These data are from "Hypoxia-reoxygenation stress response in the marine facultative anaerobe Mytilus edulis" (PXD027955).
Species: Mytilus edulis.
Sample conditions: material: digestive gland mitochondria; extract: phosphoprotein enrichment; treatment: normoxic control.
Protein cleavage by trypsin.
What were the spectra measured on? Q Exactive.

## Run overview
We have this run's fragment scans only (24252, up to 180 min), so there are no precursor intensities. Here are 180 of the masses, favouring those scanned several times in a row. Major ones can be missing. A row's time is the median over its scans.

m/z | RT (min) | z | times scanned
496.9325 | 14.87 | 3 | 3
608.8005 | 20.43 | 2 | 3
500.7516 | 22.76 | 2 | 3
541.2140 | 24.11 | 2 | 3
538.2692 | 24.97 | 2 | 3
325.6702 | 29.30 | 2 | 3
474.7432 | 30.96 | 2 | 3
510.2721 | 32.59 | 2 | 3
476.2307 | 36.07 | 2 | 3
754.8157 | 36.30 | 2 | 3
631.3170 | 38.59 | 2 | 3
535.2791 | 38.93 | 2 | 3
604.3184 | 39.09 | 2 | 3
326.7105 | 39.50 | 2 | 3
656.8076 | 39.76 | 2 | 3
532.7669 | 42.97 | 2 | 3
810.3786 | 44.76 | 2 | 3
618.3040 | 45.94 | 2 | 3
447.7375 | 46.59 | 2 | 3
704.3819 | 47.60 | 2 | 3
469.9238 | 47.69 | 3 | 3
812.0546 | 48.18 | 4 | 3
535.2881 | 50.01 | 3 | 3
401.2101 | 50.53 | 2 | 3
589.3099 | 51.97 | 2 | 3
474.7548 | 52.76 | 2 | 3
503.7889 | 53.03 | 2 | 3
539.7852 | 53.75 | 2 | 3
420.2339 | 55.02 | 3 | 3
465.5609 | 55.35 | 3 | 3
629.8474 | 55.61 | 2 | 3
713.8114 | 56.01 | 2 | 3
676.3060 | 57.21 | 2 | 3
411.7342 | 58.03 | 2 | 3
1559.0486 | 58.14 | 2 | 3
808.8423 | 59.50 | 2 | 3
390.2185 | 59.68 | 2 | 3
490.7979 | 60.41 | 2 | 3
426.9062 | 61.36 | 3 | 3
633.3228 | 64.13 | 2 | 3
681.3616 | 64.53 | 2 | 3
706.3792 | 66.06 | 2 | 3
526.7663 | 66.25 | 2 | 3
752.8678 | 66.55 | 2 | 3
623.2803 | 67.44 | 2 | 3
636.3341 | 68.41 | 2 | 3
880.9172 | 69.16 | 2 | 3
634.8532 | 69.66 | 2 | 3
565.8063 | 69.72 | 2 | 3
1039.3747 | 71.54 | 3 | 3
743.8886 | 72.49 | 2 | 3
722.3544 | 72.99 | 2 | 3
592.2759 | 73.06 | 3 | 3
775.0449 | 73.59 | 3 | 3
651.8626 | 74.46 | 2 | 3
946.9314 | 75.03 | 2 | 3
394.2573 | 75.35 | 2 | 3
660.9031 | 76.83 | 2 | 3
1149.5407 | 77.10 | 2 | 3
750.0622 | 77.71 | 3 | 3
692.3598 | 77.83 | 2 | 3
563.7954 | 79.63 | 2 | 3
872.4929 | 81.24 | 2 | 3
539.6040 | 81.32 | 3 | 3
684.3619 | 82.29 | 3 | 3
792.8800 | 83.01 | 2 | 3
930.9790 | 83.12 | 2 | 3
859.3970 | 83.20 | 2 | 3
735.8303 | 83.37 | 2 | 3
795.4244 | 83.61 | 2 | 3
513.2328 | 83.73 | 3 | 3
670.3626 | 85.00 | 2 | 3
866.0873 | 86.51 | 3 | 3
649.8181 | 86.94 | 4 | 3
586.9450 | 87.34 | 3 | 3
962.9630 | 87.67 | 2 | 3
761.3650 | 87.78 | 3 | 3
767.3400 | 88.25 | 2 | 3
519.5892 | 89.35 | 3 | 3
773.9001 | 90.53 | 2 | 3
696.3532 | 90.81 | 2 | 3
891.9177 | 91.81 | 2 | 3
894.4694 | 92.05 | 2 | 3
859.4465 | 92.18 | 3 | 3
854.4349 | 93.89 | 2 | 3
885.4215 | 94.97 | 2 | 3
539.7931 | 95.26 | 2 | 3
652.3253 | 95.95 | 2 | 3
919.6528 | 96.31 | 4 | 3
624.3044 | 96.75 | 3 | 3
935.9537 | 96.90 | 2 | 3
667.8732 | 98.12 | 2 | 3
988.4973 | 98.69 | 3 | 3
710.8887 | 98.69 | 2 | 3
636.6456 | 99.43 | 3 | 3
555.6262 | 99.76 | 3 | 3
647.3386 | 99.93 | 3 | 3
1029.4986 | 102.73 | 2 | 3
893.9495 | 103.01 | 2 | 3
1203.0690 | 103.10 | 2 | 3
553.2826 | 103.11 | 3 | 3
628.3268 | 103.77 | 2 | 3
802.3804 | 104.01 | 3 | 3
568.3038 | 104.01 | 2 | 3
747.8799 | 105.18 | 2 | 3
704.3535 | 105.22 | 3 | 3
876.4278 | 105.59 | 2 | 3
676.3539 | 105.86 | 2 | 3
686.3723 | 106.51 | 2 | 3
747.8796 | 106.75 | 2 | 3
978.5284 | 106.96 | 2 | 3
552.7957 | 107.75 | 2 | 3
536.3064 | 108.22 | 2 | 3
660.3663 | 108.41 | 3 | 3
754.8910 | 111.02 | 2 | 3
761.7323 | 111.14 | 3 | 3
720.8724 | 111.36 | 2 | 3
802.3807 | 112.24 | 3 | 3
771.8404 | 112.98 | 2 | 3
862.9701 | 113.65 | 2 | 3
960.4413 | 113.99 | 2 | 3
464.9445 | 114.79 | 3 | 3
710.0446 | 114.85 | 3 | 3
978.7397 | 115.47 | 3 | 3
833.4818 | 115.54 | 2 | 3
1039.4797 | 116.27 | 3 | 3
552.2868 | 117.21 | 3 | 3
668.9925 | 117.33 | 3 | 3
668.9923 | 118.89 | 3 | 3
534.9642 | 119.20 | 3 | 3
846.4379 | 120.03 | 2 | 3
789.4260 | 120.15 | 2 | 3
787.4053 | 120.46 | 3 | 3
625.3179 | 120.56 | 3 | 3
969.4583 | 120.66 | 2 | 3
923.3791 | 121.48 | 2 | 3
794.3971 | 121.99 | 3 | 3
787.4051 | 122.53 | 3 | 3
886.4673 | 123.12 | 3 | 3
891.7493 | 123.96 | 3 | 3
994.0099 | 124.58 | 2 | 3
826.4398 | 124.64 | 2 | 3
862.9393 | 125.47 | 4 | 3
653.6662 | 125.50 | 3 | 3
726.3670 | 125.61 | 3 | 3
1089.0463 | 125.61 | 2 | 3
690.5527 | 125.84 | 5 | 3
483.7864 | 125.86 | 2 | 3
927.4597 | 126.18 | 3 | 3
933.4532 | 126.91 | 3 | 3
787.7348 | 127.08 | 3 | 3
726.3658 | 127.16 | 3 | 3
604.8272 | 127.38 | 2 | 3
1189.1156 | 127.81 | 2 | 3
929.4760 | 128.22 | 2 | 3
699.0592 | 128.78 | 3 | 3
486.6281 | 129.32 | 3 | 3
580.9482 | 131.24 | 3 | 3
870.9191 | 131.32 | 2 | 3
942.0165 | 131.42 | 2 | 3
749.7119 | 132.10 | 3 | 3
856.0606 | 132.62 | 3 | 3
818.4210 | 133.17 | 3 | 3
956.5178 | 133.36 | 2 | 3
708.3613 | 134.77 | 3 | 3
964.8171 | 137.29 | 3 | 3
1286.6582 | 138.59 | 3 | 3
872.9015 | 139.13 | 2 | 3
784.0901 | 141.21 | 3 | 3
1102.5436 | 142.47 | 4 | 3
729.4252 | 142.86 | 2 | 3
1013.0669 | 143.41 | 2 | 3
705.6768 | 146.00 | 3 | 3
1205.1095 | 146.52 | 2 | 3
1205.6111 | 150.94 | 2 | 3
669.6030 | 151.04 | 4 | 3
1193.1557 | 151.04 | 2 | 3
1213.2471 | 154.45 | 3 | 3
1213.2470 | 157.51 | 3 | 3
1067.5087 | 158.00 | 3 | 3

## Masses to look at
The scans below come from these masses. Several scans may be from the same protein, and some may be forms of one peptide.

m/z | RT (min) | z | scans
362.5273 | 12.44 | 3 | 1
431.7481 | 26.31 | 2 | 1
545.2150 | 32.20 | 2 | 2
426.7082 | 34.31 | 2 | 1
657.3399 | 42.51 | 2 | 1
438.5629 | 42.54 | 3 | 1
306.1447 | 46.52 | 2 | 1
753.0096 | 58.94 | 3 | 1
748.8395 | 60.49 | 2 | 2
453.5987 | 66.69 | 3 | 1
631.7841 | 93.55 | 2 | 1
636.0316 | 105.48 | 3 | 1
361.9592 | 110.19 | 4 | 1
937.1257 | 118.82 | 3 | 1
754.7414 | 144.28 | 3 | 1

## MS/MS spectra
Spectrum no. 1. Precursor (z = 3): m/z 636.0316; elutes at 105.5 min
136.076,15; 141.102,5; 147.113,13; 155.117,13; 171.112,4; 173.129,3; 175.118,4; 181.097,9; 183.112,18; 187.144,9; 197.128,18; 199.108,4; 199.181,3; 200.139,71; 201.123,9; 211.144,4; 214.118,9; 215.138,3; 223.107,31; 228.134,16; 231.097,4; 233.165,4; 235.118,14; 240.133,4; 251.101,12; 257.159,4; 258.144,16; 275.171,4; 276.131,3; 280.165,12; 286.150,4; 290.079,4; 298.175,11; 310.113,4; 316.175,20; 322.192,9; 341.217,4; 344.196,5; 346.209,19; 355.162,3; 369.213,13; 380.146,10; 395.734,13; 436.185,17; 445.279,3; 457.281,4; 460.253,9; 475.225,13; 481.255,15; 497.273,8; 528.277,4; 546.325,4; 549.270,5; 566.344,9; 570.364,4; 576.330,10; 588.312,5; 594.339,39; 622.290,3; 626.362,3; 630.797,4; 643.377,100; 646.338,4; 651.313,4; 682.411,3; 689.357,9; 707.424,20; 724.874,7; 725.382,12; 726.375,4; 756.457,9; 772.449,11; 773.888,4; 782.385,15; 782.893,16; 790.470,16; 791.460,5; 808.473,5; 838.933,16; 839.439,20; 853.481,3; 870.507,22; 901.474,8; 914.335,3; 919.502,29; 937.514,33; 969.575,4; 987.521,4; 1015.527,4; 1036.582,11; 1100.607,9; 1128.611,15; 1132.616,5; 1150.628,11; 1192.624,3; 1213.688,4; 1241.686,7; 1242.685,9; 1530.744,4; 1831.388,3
Ions assigned: 147.113 is y1, 171.112 is VA internal, 173.129 is TV-CO internal, 181.097 is PT-H2O internal, 183.112 is TV-H2O internal, 187.144 is LT-CO internal, 197.128 is PV internal, 199.108 is PT internal, 200.139 is NL-CO internal, 201.123 is TV internal, 211.144 is LP internal, 214.118 is VN internal, 215.138 is LT internal, 228.134 is NL internal, 231.097 is TE internal, 235.118 is b2, 257.159 is y2-H2O, 258.144 is y2-NH3, 275.171 is y2, 280.165 is PTV-H2O internal, 298.175 is PTV internal, 316.175 is b3-H2O, 322.192 is y6(2+), 344.196 is PVF internal, 346.209 is y3, 369.213 is PTVA internal, 395.734 is b7-H2O(2+), 445.279 is y4, 457.281 is PVFI internal, 460.253 is b8-H2O(2+), 481.255 is b4, 497.273 is PTVAQ internal, 546.325 is y5, 566.344 is a5, 570.364 is PVFIL internal, 576.330 is b5-H2O, 594.339 is b5, 643.377 is y6, 707.424 is b6, 756.457 is y7, 808.473 is b7, 853.481 is y8-NH3, 870.507 is y8, 919.502 is b8-H2O, 937.514 is b8, 969.575 is y9, 1036.582 is b9, 1132.616 is b10-H2O, 1150.628 is b10
Best match: HPVFILTEVNLPTVAQK
How sure: almost certain
Protein: Phosphatidate cytidylyltransferase (MEDL_68329, A0A8S3VNZ1)

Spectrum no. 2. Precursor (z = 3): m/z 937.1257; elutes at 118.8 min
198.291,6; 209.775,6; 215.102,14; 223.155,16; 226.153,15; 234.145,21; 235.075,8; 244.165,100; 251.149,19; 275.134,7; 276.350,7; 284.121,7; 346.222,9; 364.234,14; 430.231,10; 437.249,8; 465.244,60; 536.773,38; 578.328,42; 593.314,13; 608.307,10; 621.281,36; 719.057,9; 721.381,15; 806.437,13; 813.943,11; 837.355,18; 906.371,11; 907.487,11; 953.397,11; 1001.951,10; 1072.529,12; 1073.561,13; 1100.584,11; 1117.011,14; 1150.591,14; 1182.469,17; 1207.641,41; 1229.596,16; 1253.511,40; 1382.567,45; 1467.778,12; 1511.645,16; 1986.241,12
Ions assigned: 215.102 is b2, 223.155 is LH-CO internal, 234.145 is y2, 251.149 is LH internal, 364.234 is LHL internal, 430.231 is KEAT internal, 437.249 is a4, 465.244 is b4, 536.773 is b9(2+), 578.328 is b5, 593.314 is b10(2+), 621.281 is y6, 806.437 is b7, 813.943 is b14(2+), 837.355 is y8, 1001.951 is y18(2+), 1072.529 is b9, 1182.469 is y11, 1253.511 is y12
Best match: DVLHLLDEHLLKEATEDTDSGNESK as its M+1 isotope
How sure: almost certain
Protein: YWHAB_Q_Z (MEDL_691, A0A8S3PR18)

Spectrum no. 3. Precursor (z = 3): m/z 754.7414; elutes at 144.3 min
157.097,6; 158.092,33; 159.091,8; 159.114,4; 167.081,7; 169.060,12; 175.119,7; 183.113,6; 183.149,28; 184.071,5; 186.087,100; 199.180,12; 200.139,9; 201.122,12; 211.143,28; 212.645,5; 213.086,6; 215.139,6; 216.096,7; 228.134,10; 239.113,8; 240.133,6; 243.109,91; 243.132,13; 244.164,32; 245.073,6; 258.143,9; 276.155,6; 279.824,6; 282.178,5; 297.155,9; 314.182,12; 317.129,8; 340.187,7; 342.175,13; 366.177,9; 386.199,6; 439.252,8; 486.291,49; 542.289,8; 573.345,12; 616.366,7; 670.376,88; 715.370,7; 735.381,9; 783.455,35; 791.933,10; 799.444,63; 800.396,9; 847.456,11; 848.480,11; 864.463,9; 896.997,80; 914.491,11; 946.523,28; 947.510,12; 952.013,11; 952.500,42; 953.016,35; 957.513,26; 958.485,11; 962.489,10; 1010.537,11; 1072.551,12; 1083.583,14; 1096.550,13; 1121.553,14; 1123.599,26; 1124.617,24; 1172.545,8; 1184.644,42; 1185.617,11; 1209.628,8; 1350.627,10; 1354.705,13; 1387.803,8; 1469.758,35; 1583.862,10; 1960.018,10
Ions assigned: 157.097 is GV internal, 158.092 is a2, 169.060 is b2-NH3, 183.113 is VT-H2O internal, 183.149 is PL-CO internal, 186.087 is b2, 200.139 is VQ-CO internal, 201.122 is VT internal, 211.143 is PL internal, 215.139 is LE-CO internal, 228.134 is VQ internal, 239.113 is TH internal, 243.109 is b3, 243.132 is LE internal, 258.143 is y2-H2O, 276.155 is y2, 314.182 is a4, 340.187 is PLE internal, 342.175 is b4, 439.252 is PLID internal, 486.291 is y4, 542.289 is y9(2+), 670.376 is y6, 735.381 is y13(2+), 783.455 is y7, 791.933 is y14(2+), 848.480 is y15(2+), 896.997 is y16(2+), 946.523 is y8, 952.013 is y17-H2O(2+), 952.500 is y17-NH3(2+), 962.489 is b10-NH3, 1083.583 is y9, 1184.644 is y10, 1469.758 is y13
Best match: NAGVQPLIDAVTHYLPSPLEK
How sure: almost certain
Protein: FusA (MEDL_41049, A0A8S3T2H5)

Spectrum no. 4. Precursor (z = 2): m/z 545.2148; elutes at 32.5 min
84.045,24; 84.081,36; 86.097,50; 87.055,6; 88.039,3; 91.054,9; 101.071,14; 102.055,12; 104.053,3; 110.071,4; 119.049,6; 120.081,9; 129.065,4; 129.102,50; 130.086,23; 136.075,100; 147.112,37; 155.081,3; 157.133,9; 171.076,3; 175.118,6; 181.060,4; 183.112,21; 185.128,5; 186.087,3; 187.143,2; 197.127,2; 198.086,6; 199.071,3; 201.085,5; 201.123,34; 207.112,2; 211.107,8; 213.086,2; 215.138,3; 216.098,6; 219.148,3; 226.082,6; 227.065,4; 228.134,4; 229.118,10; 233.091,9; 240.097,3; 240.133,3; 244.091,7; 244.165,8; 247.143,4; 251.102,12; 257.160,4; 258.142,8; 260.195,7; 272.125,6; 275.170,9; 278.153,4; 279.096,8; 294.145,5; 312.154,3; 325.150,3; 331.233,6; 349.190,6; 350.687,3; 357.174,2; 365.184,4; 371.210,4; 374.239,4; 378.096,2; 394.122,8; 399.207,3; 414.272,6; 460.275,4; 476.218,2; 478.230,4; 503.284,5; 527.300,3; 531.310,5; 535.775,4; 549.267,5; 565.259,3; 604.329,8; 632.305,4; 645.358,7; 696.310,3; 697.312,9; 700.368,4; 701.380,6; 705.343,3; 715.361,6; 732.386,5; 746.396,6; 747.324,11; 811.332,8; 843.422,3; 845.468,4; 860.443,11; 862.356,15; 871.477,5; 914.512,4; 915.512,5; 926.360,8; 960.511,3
Ions assigned: 84.045 is Imm-E-H2O, 84.081 is Imm-K-NH3, 88.039 is Imm-D, 102.055 is Imm-E, 104.053 is Imm-M, 129.102 is y1-H2O, 130.086 is y1-NH3, 136.075 is Imm-Y, 147.112 is y1, 251.102 is a2, 272.125 is AEA internal, 278.153 is y2, 279.096 is b2, 349.190 is y3, 378.096 is DDM(+15.99) internal, 394.122 is b3, 478.230 is y4, 549.267 is y5, 632.305 is y6-CH4SO, 696.310 is y6, 811.332 is y7, 862.356 is y8-CH4SO, 926.360 is y8
Best match: YDDM(+15.99)AEAMK
How sure: almost certain
Protein: YWHAB_Q_Z (MEDL_691, A0A8S3PR18)

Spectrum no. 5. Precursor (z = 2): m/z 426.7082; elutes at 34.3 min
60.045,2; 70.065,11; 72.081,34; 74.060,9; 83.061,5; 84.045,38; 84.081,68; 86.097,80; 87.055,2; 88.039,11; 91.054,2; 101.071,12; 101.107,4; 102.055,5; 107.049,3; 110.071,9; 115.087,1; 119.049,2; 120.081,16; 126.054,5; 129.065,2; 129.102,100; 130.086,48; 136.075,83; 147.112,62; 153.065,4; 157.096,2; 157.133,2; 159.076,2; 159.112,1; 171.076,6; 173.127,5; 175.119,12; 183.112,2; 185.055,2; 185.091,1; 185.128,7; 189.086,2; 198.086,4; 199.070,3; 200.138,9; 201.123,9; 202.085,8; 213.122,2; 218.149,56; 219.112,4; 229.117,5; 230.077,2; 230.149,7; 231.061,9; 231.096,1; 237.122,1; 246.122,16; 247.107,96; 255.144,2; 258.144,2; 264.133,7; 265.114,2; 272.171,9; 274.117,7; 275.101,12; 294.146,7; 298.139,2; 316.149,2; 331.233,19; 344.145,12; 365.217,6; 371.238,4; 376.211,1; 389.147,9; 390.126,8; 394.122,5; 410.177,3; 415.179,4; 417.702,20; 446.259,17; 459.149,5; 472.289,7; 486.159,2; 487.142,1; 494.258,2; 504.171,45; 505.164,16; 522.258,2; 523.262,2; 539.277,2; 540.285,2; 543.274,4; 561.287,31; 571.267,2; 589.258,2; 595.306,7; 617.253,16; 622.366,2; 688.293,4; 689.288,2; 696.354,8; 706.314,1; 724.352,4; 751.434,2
Ions assigned: 84.045 is Imm-Q-NH3, 84.081 is Imm-K-NH3, 86.097 is Imm-L/I, 88.039 is Imm-D, 101.071 is a1, 101.107 is Imm-K, 129.102 is y1-H2O, 130.086 is y1-NH3, 136.075 is Imm-Y, 147.112 is y1, 157.133 is LA-CO internal, 185.128 is LA internal, 200.138 is y2-H2O, 201.123 is y2-NH3, 218.149 is y2, 229.117 is DL internal, 231.061 is DD internal, 264.133 is a2, 274.117 is b2-H2O, 275.101 is b2-NH3, 331.233 is y3, 344.145 is DDL internal, 389.147 is b3-H2O, 390.126 is b3-NH3, 394.122 is YDD internal, 415.179 is DDLA internal, 417.702 is precursor-H2O(2+), 446.259 is y4, 504.171 is b4-H2O, 543.274 is y5-H2O, 561.287 is y5, 617.253 is b5-H2O, 688.293 is b6-H2O, 724.352 is y6
Best match: QYDDLAK
How sure: almost certain
Protein: TMED10 (MEDL_6858, A0A8S3QAN6)

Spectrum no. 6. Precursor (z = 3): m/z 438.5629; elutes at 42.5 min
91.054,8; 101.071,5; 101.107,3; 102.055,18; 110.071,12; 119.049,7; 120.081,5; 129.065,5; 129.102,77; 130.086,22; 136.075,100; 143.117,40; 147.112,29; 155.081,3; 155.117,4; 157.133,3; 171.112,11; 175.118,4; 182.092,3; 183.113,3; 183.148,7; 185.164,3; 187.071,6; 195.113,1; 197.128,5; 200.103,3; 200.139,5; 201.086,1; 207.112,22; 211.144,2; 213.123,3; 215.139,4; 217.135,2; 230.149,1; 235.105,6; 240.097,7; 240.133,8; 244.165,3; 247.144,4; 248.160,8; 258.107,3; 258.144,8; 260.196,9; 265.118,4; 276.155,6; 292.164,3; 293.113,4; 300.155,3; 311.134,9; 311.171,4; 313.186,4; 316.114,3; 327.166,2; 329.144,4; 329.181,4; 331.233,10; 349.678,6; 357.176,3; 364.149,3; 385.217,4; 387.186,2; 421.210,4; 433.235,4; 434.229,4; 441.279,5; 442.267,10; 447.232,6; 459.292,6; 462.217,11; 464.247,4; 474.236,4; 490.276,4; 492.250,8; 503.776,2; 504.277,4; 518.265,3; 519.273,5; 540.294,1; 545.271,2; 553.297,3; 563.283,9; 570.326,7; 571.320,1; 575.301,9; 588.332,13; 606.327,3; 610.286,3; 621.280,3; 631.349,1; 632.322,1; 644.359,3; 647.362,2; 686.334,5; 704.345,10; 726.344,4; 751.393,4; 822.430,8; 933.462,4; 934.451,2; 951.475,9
Ions assigned: 101.071 is Imm-Q, 101.107 is Imm-K, 102.055 is Imm-E, 129.102 is y1-H2O, 130.086 is y1-NH3, 136.075 is Imm-Y, 147.112 is y1, 207.112 is a2, 230.149 is y4(2+), 235.105 is b2, 260.196 is y2, 311.134 is EQA-H2O internal, 311.171 is KEA-H2O internal, 313.186 is QAL internal, 329.144 is EQA internal, 329.181 is KEA internal, 331.233 is y3, 364.149 is EAY internal, 421.210 is YKE internal, 441.279 is y4-H2O, 442.267 is y4-NH3, 459.292 is y4, 464.247 is a4, 474.236 is b4-H2O, 492.250 is b4, 540.294 is y9(2+), 545.271 is b5-H2O, 563.283 is b5, 570.326 is y5-H2O, 588.332 is y5, 726.344 is b6, 751.393 is y6, 822.430 is y7, 933.462 is y8-H2O, 934.451 is y8-NH3, 951.475 is y8
Best match: AYKEAYEQALK
How sure: almost certain
Protein: YWHAB_Q_Z (MEDL_691, A0A8S3PR18)

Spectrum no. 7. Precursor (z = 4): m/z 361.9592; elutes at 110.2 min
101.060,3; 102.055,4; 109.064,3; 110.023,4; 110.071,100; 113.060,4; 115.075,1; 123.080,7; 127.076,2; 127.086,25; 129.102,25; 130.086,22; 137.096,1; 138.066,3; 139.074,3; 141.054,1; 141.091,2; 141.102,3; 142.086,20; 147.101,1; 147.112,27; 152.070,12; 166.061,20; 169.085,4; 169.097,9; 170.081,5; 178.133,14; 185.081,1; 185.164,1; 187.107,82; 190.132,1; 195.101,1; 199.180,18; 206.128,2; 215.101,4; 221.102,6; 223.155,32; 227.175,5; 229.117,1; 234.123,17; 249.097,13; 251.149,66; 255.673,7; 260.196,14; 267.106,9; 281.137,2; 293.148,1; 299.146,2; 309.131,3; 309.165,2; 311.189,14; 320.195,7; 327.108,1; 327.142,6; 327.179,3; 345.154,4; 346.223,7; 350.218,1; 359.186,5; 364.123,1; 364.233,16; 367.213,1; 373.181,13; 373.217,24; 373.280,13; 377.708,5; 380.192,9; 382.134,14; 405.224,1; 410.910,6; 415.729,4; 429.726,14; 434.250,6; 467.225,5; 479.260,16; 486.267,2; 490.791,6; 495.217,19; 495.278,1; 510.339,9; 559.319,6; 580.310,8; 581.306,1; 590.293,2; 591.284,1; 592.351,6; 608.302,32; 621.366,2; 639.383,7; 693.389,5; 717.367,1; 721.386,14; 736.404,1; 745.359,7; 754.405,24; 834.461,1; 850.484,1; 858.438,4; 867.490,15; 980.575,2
Ions assigned: 102.055 is Imm-E, 110.071 is Imm-H, 129.102 is y1-H2O, 130.086 is y1-NH3, 147.112 is y1, 187.107 is a2, 199.180 is LL-CO internal, 215.101 is b2, 223.155 is LH-CO internal, 227.175 is LL internal, 229.117 is LD internal, 249.097 is EH-H2O internal, 251.149 is LH internal, 255.673 is y4(2+), 260.196 is y2, 267.106 is EH internal, 311.189 is y5-H2O(2+), 320.195 is y5(2+), 350.218 is VLH internal, 364.123 is DEH-H2O internal, 364.233 is LHL internal, 373.217 is y9(3+), 373.280 is y3, 377.708 is y6(2+), 380.192 is EHL internal, 382.134 is DEH internal, 410.910 is y10(3+), 434.250 is y7(2+), 479.260 is HLLD internal, 490.791 is y8(2+), 495.217 is LDEH internal, 510.339 is y4, 559.319 is y9(2+), 621.366 is y5-H2O, 639.383 is y5, 736.404 is y6-H2O, 754.405 is y6, 867.490 is y7, 980.575 is y8
Best match: DVLHLLDEHLLK
How sure: almost certain
Protein: YWHAB_Q_Z (MEDL_691, A0A8S3PR18)

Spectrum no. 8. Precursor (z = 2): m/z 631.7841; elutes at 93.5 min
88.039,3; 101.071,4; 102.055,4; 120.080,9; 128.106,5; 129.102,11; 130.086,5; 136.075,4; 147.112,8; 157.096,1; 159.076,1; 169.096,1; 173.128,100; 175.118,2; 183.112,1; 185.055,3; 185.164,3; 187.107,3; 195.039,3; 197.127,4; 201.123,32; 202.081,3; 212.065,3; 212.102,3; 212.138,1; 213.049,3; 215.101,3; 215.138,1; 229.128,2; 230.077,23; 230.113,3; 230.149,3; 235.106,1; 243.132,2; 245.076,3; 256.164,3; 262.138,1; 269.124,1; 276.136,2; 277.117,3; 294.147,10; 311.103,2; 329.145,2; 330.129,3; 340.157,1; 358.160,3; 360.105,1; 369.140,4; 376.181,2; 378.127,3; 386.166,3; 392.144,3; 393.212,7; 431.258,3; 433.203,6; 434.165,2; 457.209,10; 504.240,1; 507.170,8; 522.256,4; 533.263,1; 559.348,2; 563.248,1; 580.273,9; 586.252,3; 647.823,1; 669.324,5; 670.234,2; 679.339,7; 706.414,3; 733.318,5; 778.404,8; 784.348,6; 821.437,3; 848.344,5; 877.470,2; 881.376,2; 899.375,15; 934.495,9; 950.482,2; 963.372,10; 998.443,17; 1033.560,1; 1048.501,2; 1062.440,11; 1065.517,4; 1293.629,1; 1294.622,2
Ions assigned: 88.039 is Imm-D, 102.055 is Imm-E, 120.080 is Imm-F, 129.102 is y1-H2O, 130.086 is y1-NH3, 136.075 is Imm-Y, 147.112 is y1, 173.128 is a2, 183.112 is b2-H2O, 187.107 is VD-CO internal, 201.123 is b2, 215.101 is VD internal, 230.149 is y2-CH4SO, 276.136 is y2-H2O, 277.117 is y2-NH3, 294.147 is y2, 311.103 is YM(+15.99) internal, 330.129 is VDD internal, 358.160 is y5-H2O(2+), 378.127 is DDF internal, 392.144 is DFE internal, 393.212 is y3-CH4SO, 457.209 is y3, 507.170 is DDFE internal, 522.256 is y4-CH4SO, 586.252 is y4, 669.324 is y5-CH4SO, 733.318 is y5, 784.348 is y6-CH4SO, 848.344 is y6, 899.375 is y7-CH4SO, 963.372 is y7, 998.443 is y8-CH4SO, 1062.440 is y8
Best match: SIVDDFEYM(+15.99)K
How sure: almost certain
Protein: TMED10 (MEDL_6858, A0A8S3QAN6)
Likely interfering peptide: DNVGVVVFGNDK/2 at m/z 631.82, with 230.077 is b2, 262.138 is y2, 329.145 is b3, 376.181 is y3, 386.166 is b4, 433.203 is y4, 580.273 is y5, 679.339 is y6, 778.404 is y7, 877.470 is y8, 934.495 is y9, 1033.560 is y10

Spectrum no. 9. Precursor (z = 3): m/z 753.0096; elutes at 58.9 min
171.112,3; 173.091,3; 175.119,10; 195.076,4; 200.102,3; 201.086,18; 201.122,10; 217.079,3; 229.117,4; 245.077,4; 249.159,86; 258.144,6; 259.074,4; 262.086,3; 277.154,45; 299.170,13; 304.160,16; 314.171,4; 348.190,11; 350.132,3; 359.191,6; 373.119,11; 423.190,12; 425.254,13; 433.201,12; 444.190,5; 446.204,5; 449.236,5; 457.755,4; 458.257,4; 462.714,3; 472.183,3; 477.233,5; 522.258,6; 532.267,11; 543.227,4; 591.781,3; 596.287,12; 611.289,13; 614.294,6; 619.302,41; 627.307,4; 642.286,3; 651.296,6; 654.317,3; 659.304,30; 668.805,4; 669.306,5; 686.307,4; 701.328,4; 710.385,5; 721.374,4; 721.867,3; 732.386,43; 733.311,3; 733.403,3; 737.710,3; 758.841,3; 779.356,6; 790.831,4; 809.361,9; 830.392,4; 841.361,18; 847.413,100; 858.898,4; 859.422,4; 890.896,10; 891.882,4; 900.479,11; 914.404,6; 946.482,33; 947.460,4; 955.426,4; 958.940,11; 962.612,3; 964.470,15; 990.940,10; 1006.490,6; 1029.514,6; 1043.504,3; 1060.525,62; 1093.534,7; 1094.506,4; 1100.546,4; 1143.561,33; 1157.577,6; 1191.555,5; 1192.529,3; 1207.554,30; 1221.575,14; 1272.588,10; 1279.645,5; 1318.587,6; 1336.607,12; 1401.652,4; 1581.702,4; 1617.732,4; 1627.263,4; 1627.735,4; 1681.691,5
Ions assigned: 249.159 is a2, 258.144 is y2-H2O, 277.154 is b2, 314.171 is LAE internal, 348.190 is b3, 359.191 is y3-CH4SO, 423.190 is y3, 449.236 is a4, 458.257 is y4-CH4SO, 477.233 is b4, 522.258 is y4, 611.289 is y11(2+), 651.296 is y5, 668.805 is y12(2+), 669.306 is y12(2+) iso1, 758.841 is y14-CH4SO(2+), 779.356 is y6, 790.831 is y14(2+), 809.361 is y15-CH4SO(2+), 841.361 is y15(2+), 858.898 is y16-CH4SO(2+), 890.896 is y16(2+), 900.479 is y8-CH4SO, 947.460 is y8-NH3, 955.426 is y17(2+), 958.940 is y18-CH4SO(2+), 964.470 is y8, 990.940 is y18(2+), 1029.514 is y9-CH4SO, 1157.577 is y11-CH4SO, 1221.575 is y11, 1318.587 is y12-H2O, 1336.607 is y12, 1401.652 is y13-CH4SO
Best match: YLAEVTDEDGAEGKQEVM(+15.99)EK
How sure: almost certain
Protein: YWHAB_Q_Z (MEDL_691, A0A8S3PR18)
Likely interfering peptide: VAQM(+15.99)NVDLSVEER/2 at m/z 753.37, with 171.112 is b2, 175.119 is y1, 299.170 is b3, 304.160 is y2, 433.201 is y3, 446.204 is b4, 532.267 is y4, 619.302 is y5, 732.386 is y6, 847.413 is y7, 946.482 is y8, 1060.525 is y9, 1207.554 is y10

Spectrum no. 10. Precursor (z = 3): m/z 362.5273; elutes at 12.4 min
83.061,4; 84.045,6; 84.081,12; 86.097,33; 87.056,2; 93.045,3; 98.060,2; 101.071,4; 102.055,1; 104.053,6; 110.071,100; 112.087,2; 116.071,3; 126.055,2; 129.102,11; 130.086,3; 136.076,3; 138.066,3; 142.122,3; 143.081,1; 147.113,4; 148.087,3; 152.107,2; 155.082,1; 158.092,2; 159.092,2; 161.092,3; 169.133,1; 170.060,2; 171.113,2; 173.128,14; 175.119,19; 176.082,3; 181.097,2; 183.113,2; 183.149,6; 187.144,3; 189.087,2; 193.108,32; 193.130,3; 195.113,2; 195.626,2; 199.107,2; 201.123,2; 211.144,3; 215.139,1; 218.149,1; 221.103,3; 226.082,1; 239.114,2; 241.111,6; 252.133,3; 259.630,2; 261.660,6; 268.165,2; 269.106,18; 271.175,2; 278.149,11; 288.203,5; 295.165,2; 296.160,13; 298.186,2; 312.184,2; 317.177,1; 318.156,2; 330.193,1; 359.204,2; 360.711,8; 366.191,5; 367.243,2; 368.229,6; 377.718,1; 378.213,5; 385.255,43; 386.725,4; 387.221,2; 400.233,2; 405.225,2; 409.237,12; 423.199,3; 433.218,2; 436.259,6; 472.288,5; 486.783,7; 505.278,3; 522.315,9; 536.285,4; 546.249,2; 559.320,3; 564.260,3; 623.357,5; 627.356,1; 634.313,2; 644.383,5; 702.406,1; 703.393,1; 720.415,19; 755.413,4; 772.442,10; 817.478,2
Ions assigned: 86.097 is Imm-L/I, 104.053 is Imm-M, 110.071 is Imm-H, 112.087 is Imm-R-NH3, 158.092 is y1-NH3, 171.113 is PT-CO internal, 175.119 is y1, 181.097 is PT-H2O internal, 183.149 is PI-CO internal, 193.130 is y3(2+), 195.113 is PP internal, 199.107 is PT internal, 211.144 is PI internal, 221.103 is TH-H2O internal, 239.114 is TH internal, 241.111 is a2, 261.660 is y4(2+), 269.106 is b2, 271.175 is y2-NH3, 278.149 is PPT-H2O internal, 288.203 is y2, 296.160 is PPT internal, 312.184 is y5(2+), 360.711 is y6(2+), 367.243 is y3-H2O, 368.229 is y3-NH3, 385.255 is y3, 400.233 is y7-H2O(2+), 409.237 is y7(2+), 433.218 is PPTH internal, 522.315 is y4, 546.249 is b5-H2O, 564.260 is b5, 623.357 is y5, 702.406 is y6-H2O, 703.393 is y6-NH3, 720.415 is y6
Best match: HMPPTHPIR
How sure: almost certain
Protein: YWHAB_Q_Z (MEDL_691, A0A8S3PR18)

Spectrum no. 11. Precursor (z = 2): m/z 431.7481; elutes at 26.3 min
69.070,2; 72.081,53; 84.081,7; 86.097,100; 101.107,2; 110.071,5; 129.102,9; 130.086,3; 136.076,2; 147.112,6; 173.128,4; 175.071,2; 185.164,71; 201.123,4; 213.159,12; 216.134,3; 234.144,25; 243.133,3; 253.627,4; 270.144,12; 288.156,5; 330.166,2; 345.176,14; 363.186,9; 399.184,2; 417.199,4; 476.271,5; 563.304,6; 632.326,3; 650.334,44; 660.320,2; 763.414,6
Ions assigned: 72.081 is Imm-V, 84.081 is Imm-K-NH3, 86.097 is Imm-L/I, 101.107 is Imm-K, 129.102 is y1-H2O, 130.086 is y1-NH3, 147.112 is y1, 173.128 is IS-CO internal, 175.071 is SS internal, 185.164 is a2, 201.123 is IS internal, 213.159 is b2, 216.134 is y2-H2O, 234.144 is y2, 243.133 is IE internal, 270.144 is ISS-H2O internal, 288.156 is ISS internal, 330.166 is SIE internal, 345.176 is y3-H2O, 363.186 is y3, 417.199 is SSIE internal, 476.271 is y4, 563.304 is y5, 632.326 is y6-H2O, 650.334 is y6, 763.414 is y7
Best match: VISSIESK
How sure: almost certain
Protein: YWHAB_Q_Z (MEDL_691, A0A8S3PR18)

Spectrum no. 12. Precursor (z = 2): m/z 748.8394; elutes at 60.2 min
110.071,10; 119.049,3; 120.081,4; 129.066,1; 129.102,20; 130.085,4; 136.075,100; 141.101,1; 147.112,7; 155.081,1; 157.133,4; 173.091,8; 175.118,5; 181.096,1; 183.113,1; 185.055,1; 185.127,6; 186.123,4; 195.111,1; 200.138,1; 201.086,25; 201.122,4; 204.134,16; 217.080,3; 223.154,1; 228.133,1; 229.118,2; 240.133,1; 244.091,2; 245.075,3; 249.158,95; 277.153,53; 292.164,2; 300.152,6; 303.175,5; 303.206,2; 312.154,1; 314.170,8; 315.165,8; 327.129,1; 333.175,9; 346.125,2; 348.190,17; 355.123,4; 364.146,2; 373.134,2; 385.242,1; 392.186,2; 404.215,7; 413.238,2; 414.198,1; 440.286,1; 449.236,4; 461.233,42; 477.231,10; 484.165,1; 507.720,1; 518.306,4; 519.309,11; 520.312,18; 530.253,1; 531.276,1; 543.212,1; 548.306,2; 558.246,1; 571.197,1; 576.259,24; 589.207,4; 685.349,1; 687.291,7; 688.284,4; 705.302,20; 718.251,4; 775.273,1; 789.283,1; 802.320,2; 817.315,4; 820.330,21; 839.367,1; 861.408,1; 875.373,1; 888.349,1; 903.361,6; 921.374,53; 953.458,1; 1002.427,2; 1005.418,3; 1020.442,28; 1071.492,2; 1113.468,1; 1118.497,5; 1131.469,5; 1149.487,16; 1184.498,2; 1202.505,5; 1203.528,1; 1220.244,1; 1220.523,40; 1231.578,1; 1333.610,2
Relative to scan 9, the neutral mass is about 760.34 Da lighter. Recurring here: that scan's b2, b3 and b4. Shifted by that mass: that scan's y8 to 204.134 (y2 here), y11 to 461.233 (y5 here), y12 to 576.259 (y6 here).
Ions assigned: 129.066 is GA internal, 129.102 is y1-H2O, 130.085 is y1-NH3, 136.075 is Imm-Y, 147.112 is y1, 157.133 is LA-CO internal, 173.091 is AE-CO internal, 183.113 is VT-H2O internal, 185.127 is LA internal, 186.123 is y2-H2O, 201.086 is AE internal, 201.122 is VT internal, 204.134 is y2, 217.080 is TD internal, 229.118 is EV internal, 244.091 is DGA internal, 245.075 is DE internal, 249.158 is a2, 277.153 is b2, 300.152 is AEV internal, 314.170 is LAE internal, 315.165 is y3-H2O, 333.175 is y3, 346.125 is TDE internal, 348.190 is b3, 373.134 is EDGA internal, 404.215 is y4, 413.238 is LAEV internal, 449.236 is a4, 461.233 is y5, 477.231 is b4, 558.246 is y6-H2O, 576.259 is y6, 687.291 is y7-H2O, 705.302 is y7, 802.320 is y8-H2O, 820.330 is y8, 903.361 is y9-H2O, 921.374 is y9, 1002.427 is y10-H2O, 1020.442 is y10, 1131.469 is y11-H2O, 1149.487 is y11, 1202.505 is y12-H2O, 1220.523 is y12, 1333.610 is y13
Best match: YLAEVTDEDGAEGK
How sure: almost certain
Protein: YWHAB_Q_Z (MEDL_691, A0A8S3PR18)

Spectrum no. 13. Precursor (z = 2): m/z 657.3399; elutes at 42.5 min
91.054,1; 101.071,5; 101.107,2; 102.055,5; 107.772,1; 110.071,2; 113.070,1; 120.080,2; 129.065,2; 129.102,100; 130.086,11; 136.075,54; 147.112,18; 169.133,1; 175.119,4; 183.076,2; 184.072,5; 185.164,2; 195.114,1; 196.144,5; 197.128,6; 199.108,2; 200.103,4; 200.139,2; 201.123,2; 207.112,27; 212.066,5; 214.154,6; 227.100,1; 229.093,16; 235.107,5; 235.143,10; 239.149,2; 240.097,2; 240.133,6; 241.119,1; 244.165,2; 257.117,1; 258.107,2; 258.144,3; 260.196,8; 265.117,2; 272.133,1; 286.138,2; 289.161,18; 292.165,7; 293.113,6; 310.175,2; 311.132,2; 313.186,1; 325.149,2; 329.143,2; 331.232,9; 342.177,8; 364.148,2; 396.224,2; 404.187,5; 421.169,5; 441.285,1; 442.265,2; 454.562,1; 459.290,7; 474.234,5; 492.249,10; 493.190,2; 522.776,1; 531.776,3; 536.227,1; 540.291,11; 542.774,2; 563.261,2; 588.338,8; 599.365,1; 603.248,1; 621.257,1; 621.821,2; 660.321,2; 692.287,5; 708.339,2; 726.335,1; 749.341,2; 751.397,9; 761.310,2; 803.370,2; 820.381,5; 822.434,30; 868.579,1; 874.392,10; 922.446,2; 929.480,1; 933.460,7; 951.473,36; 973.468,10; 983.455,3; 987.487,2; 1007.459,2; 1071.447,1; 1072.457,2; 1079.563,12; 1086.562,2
The same neutral mass as scan 6, at another charge and at about the same time. Shared peaks include that scan's y2, y3, y4, y5, y6, y7, y8 and y9(2+).
Ions assigned: 101.071 is Imm-Q, 101.107 is Imm-K, 102.055 is Imm-E, 129.102 is y1-H2O, 130.086 is y1-NH3, 136.075 is Imm-Y, 147.112 is y1, 200.103 is QA internal, 207.112 is a2, 235.107 is b2, 240.097 is EQ-H2O internal, 240.133 is KE-H2O internal, 258.107 is EQ internal, 258.144 is KE internal, 260.196 is y2, 265.117 is YE-CO internal, 292.165 is YK internal, 293.113 is YE internal, 311.132 is EQA-H2O internal, 313.186 is QAL internal, 329.143 is EQA internal, 331.232 is y3, 364.148 is EAY internal, 421.169 is YEQ internal, 442.265 is y4-NH3, 459.290 is y4, 474.234 is b4-H2O, 492.249 is b4, 493.190 is EAYE internal, 531.776 is y9-NH3(2+), 540.291 is y9(2+), 588.338 is y5, 621.821 is y10(2+), 708.339 is b6-H2O, 726.335 is b6, 751.397 is y6, 822.434 is y7, 933.460 is y8-H2O, 951.473 is y8, 983.455 is b8, 1079.563 is y9
Best match: AYKEAYEQALK
How sure: almost certain
Protein: YWHAB_Q_Z (MEDL_691, A0A8S3PR18)

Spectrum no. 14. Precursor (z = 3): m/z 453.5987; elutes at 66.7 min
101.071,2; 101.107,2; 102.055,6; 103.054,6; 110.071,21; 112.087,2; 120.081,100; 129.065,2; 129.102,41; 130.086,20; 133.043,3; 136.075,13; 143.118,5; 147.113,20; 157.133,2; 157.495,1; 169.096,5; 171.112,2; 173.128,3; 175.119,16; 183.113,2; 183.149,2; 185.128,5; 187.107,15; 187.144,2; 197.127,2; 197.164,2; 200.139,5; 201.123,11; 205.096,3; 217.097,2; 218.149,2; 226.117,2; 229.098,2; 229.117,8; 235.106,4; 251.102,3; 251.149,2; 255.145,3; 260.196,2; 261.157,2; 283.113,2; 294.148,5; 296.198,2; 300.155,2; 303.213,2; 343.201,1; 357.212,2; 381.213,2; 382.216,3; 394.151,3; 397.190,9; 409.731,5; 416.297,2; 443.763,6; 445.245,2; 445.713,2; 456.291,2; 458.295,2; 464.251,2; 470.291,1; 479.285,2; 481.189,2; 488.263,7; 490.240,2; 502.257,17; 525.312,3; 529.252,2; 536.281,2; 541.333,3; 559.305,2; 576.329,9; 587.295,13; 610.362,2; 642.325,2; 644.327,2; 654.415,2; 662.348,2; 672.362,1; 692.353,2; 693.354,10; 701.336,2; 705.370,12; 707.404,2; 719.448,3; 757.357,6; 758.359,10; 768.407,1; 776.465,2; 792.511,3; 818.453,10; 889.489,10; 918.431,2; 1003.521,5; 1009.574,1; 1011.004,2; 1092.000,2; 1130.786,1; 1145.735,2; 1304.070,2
Ions assigned: 101.107 is a1, 102.055 is Imm-E, 112.087 is Imm-R-NH3, 133.043 is Imm-C(cam), 175.119 is y1, 200.139 is y3-NH3(2+), 303.213 is y2, 357.212 is b3, 409.731 is y6(2+), 416.297 is y3, 445.245 is y7(2+), 470.291 is b4, 541.333 is b5, 559.305 is y9(2+), 576.329 is y4, 654.415 is b6, 705.370 is y5, 818.453 is y6, 889.489 is y7
Best match: KLDLALEC(+57.02)LKR
How sure: highly likely
Protein: FusA (MEDL_41049, A0A8S3T2H5)

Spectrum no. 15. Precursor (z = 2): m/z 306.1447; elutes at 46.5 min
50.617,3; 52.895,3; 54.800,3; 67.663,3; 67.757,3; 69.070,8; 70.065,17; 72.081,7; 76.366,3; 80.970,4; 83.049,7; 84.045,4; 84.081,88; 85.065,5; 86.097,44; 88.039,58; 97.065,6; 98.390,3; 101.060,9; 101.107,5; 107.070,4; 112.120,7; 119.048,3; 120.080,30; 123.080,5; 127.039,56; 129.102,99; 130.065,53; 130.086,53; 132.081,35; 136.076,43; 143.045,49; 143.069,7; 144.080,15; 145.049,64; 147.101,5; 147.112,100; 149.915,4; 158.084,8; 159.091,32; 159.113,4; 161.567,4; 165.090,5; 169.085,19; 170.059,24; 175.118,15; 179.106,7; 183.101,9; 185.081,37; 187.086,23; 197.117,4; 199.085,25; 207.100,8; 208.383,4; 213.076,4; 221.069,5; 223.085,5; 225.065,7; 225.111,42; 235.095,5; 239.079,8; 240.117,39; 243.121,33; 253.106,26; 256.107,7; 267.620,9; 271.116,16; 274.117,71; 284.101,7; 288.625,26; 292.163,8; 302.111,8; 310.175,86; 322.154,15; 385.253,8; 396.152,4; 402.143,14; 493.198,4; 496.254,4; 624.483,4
Ions assigned: no assignments
Best match: unknown

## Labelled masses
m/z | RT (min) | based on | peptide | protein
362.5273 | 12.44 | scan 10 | HMPPTHPIR | YWHAB_Q_Z (A0A8S3PR18)
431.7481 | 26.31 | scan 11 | VISSIESK | YWHAB_Q_Z (A0A8S3PR18)
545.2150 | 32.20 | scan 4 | YDDM(+15.99)AEAMK | YWHAB_Q_Z (A0A8S3PR18)
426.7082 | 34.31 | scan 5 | QYDDLAK | TMED10 (A0A8S3QAN6)
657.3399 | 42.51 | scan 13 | AYKEAYEQALK | YWHAB_Q_Z (A0A8S3PR18)
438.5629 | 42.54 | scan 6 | AYKEAYEQALK | YWHAB_Q_Z (A0A8S3PR18)
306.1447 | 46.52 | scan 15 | unlabelled | -
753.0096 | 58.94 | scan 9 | YLAEVTDEDGAEGKQEVM(+15.99)EK | YWHAB_Q_Z (A0A8S3PR18)
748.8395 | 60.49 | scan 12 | YLAEVTDEDGAEGK | YWHAB_Q_Z (A0A8S3PR18)
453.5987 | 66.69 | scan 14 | KLDLALEC(+57.02)LKR | FusA (A0A8S3T2H5)
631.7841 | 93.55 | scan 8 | SIVDDFEYM(+15.99)K | TMED10 (A0A8S3QAN6)
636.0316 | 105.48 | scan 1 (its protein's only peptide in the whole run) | HPVFILTEVNLPTVAQK | Phosphatidate cytidylyltransferase (A0A8S3VNZ1) (rests on one peptide)
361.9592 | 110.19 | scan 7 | DVLHLLDEHLLK | YWHAB_Q_Z (A0A8S3PR18)
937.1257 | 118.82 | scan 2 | DVLHLLDEHLLKEATEDTDSGNESK as its M+1 isotope | YWHAB_Q_Z (A0A8S3PR18)
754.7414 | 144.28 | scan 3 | NAGVQPLIDAVTHYLPSPLEK | FusA (A0A8S3T2H5)

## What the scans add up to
- Scans 2, 4, 6, 7, 9, 10, 11, 12 and 13: 8 peptides of YWHAB_Q_Z (MEDL_691, A0A8S3PR18). These scans cover residues 26-34, 68-75, 103-127, 140-159 and 163-182 of its 260 residues.
- Scans 3 and 14: 2 peptides of FusA (MEDL_41049, A0A8S3T2H5). These scans cover residues 243-263 and 412-422 of its 688 residues.
- Scans 5 and 8: 2 peptides of TMED10 (MEDL_6858, A0A8S3QAN6). These scans cover residues 100-106 and 126-135 of its 194 residues.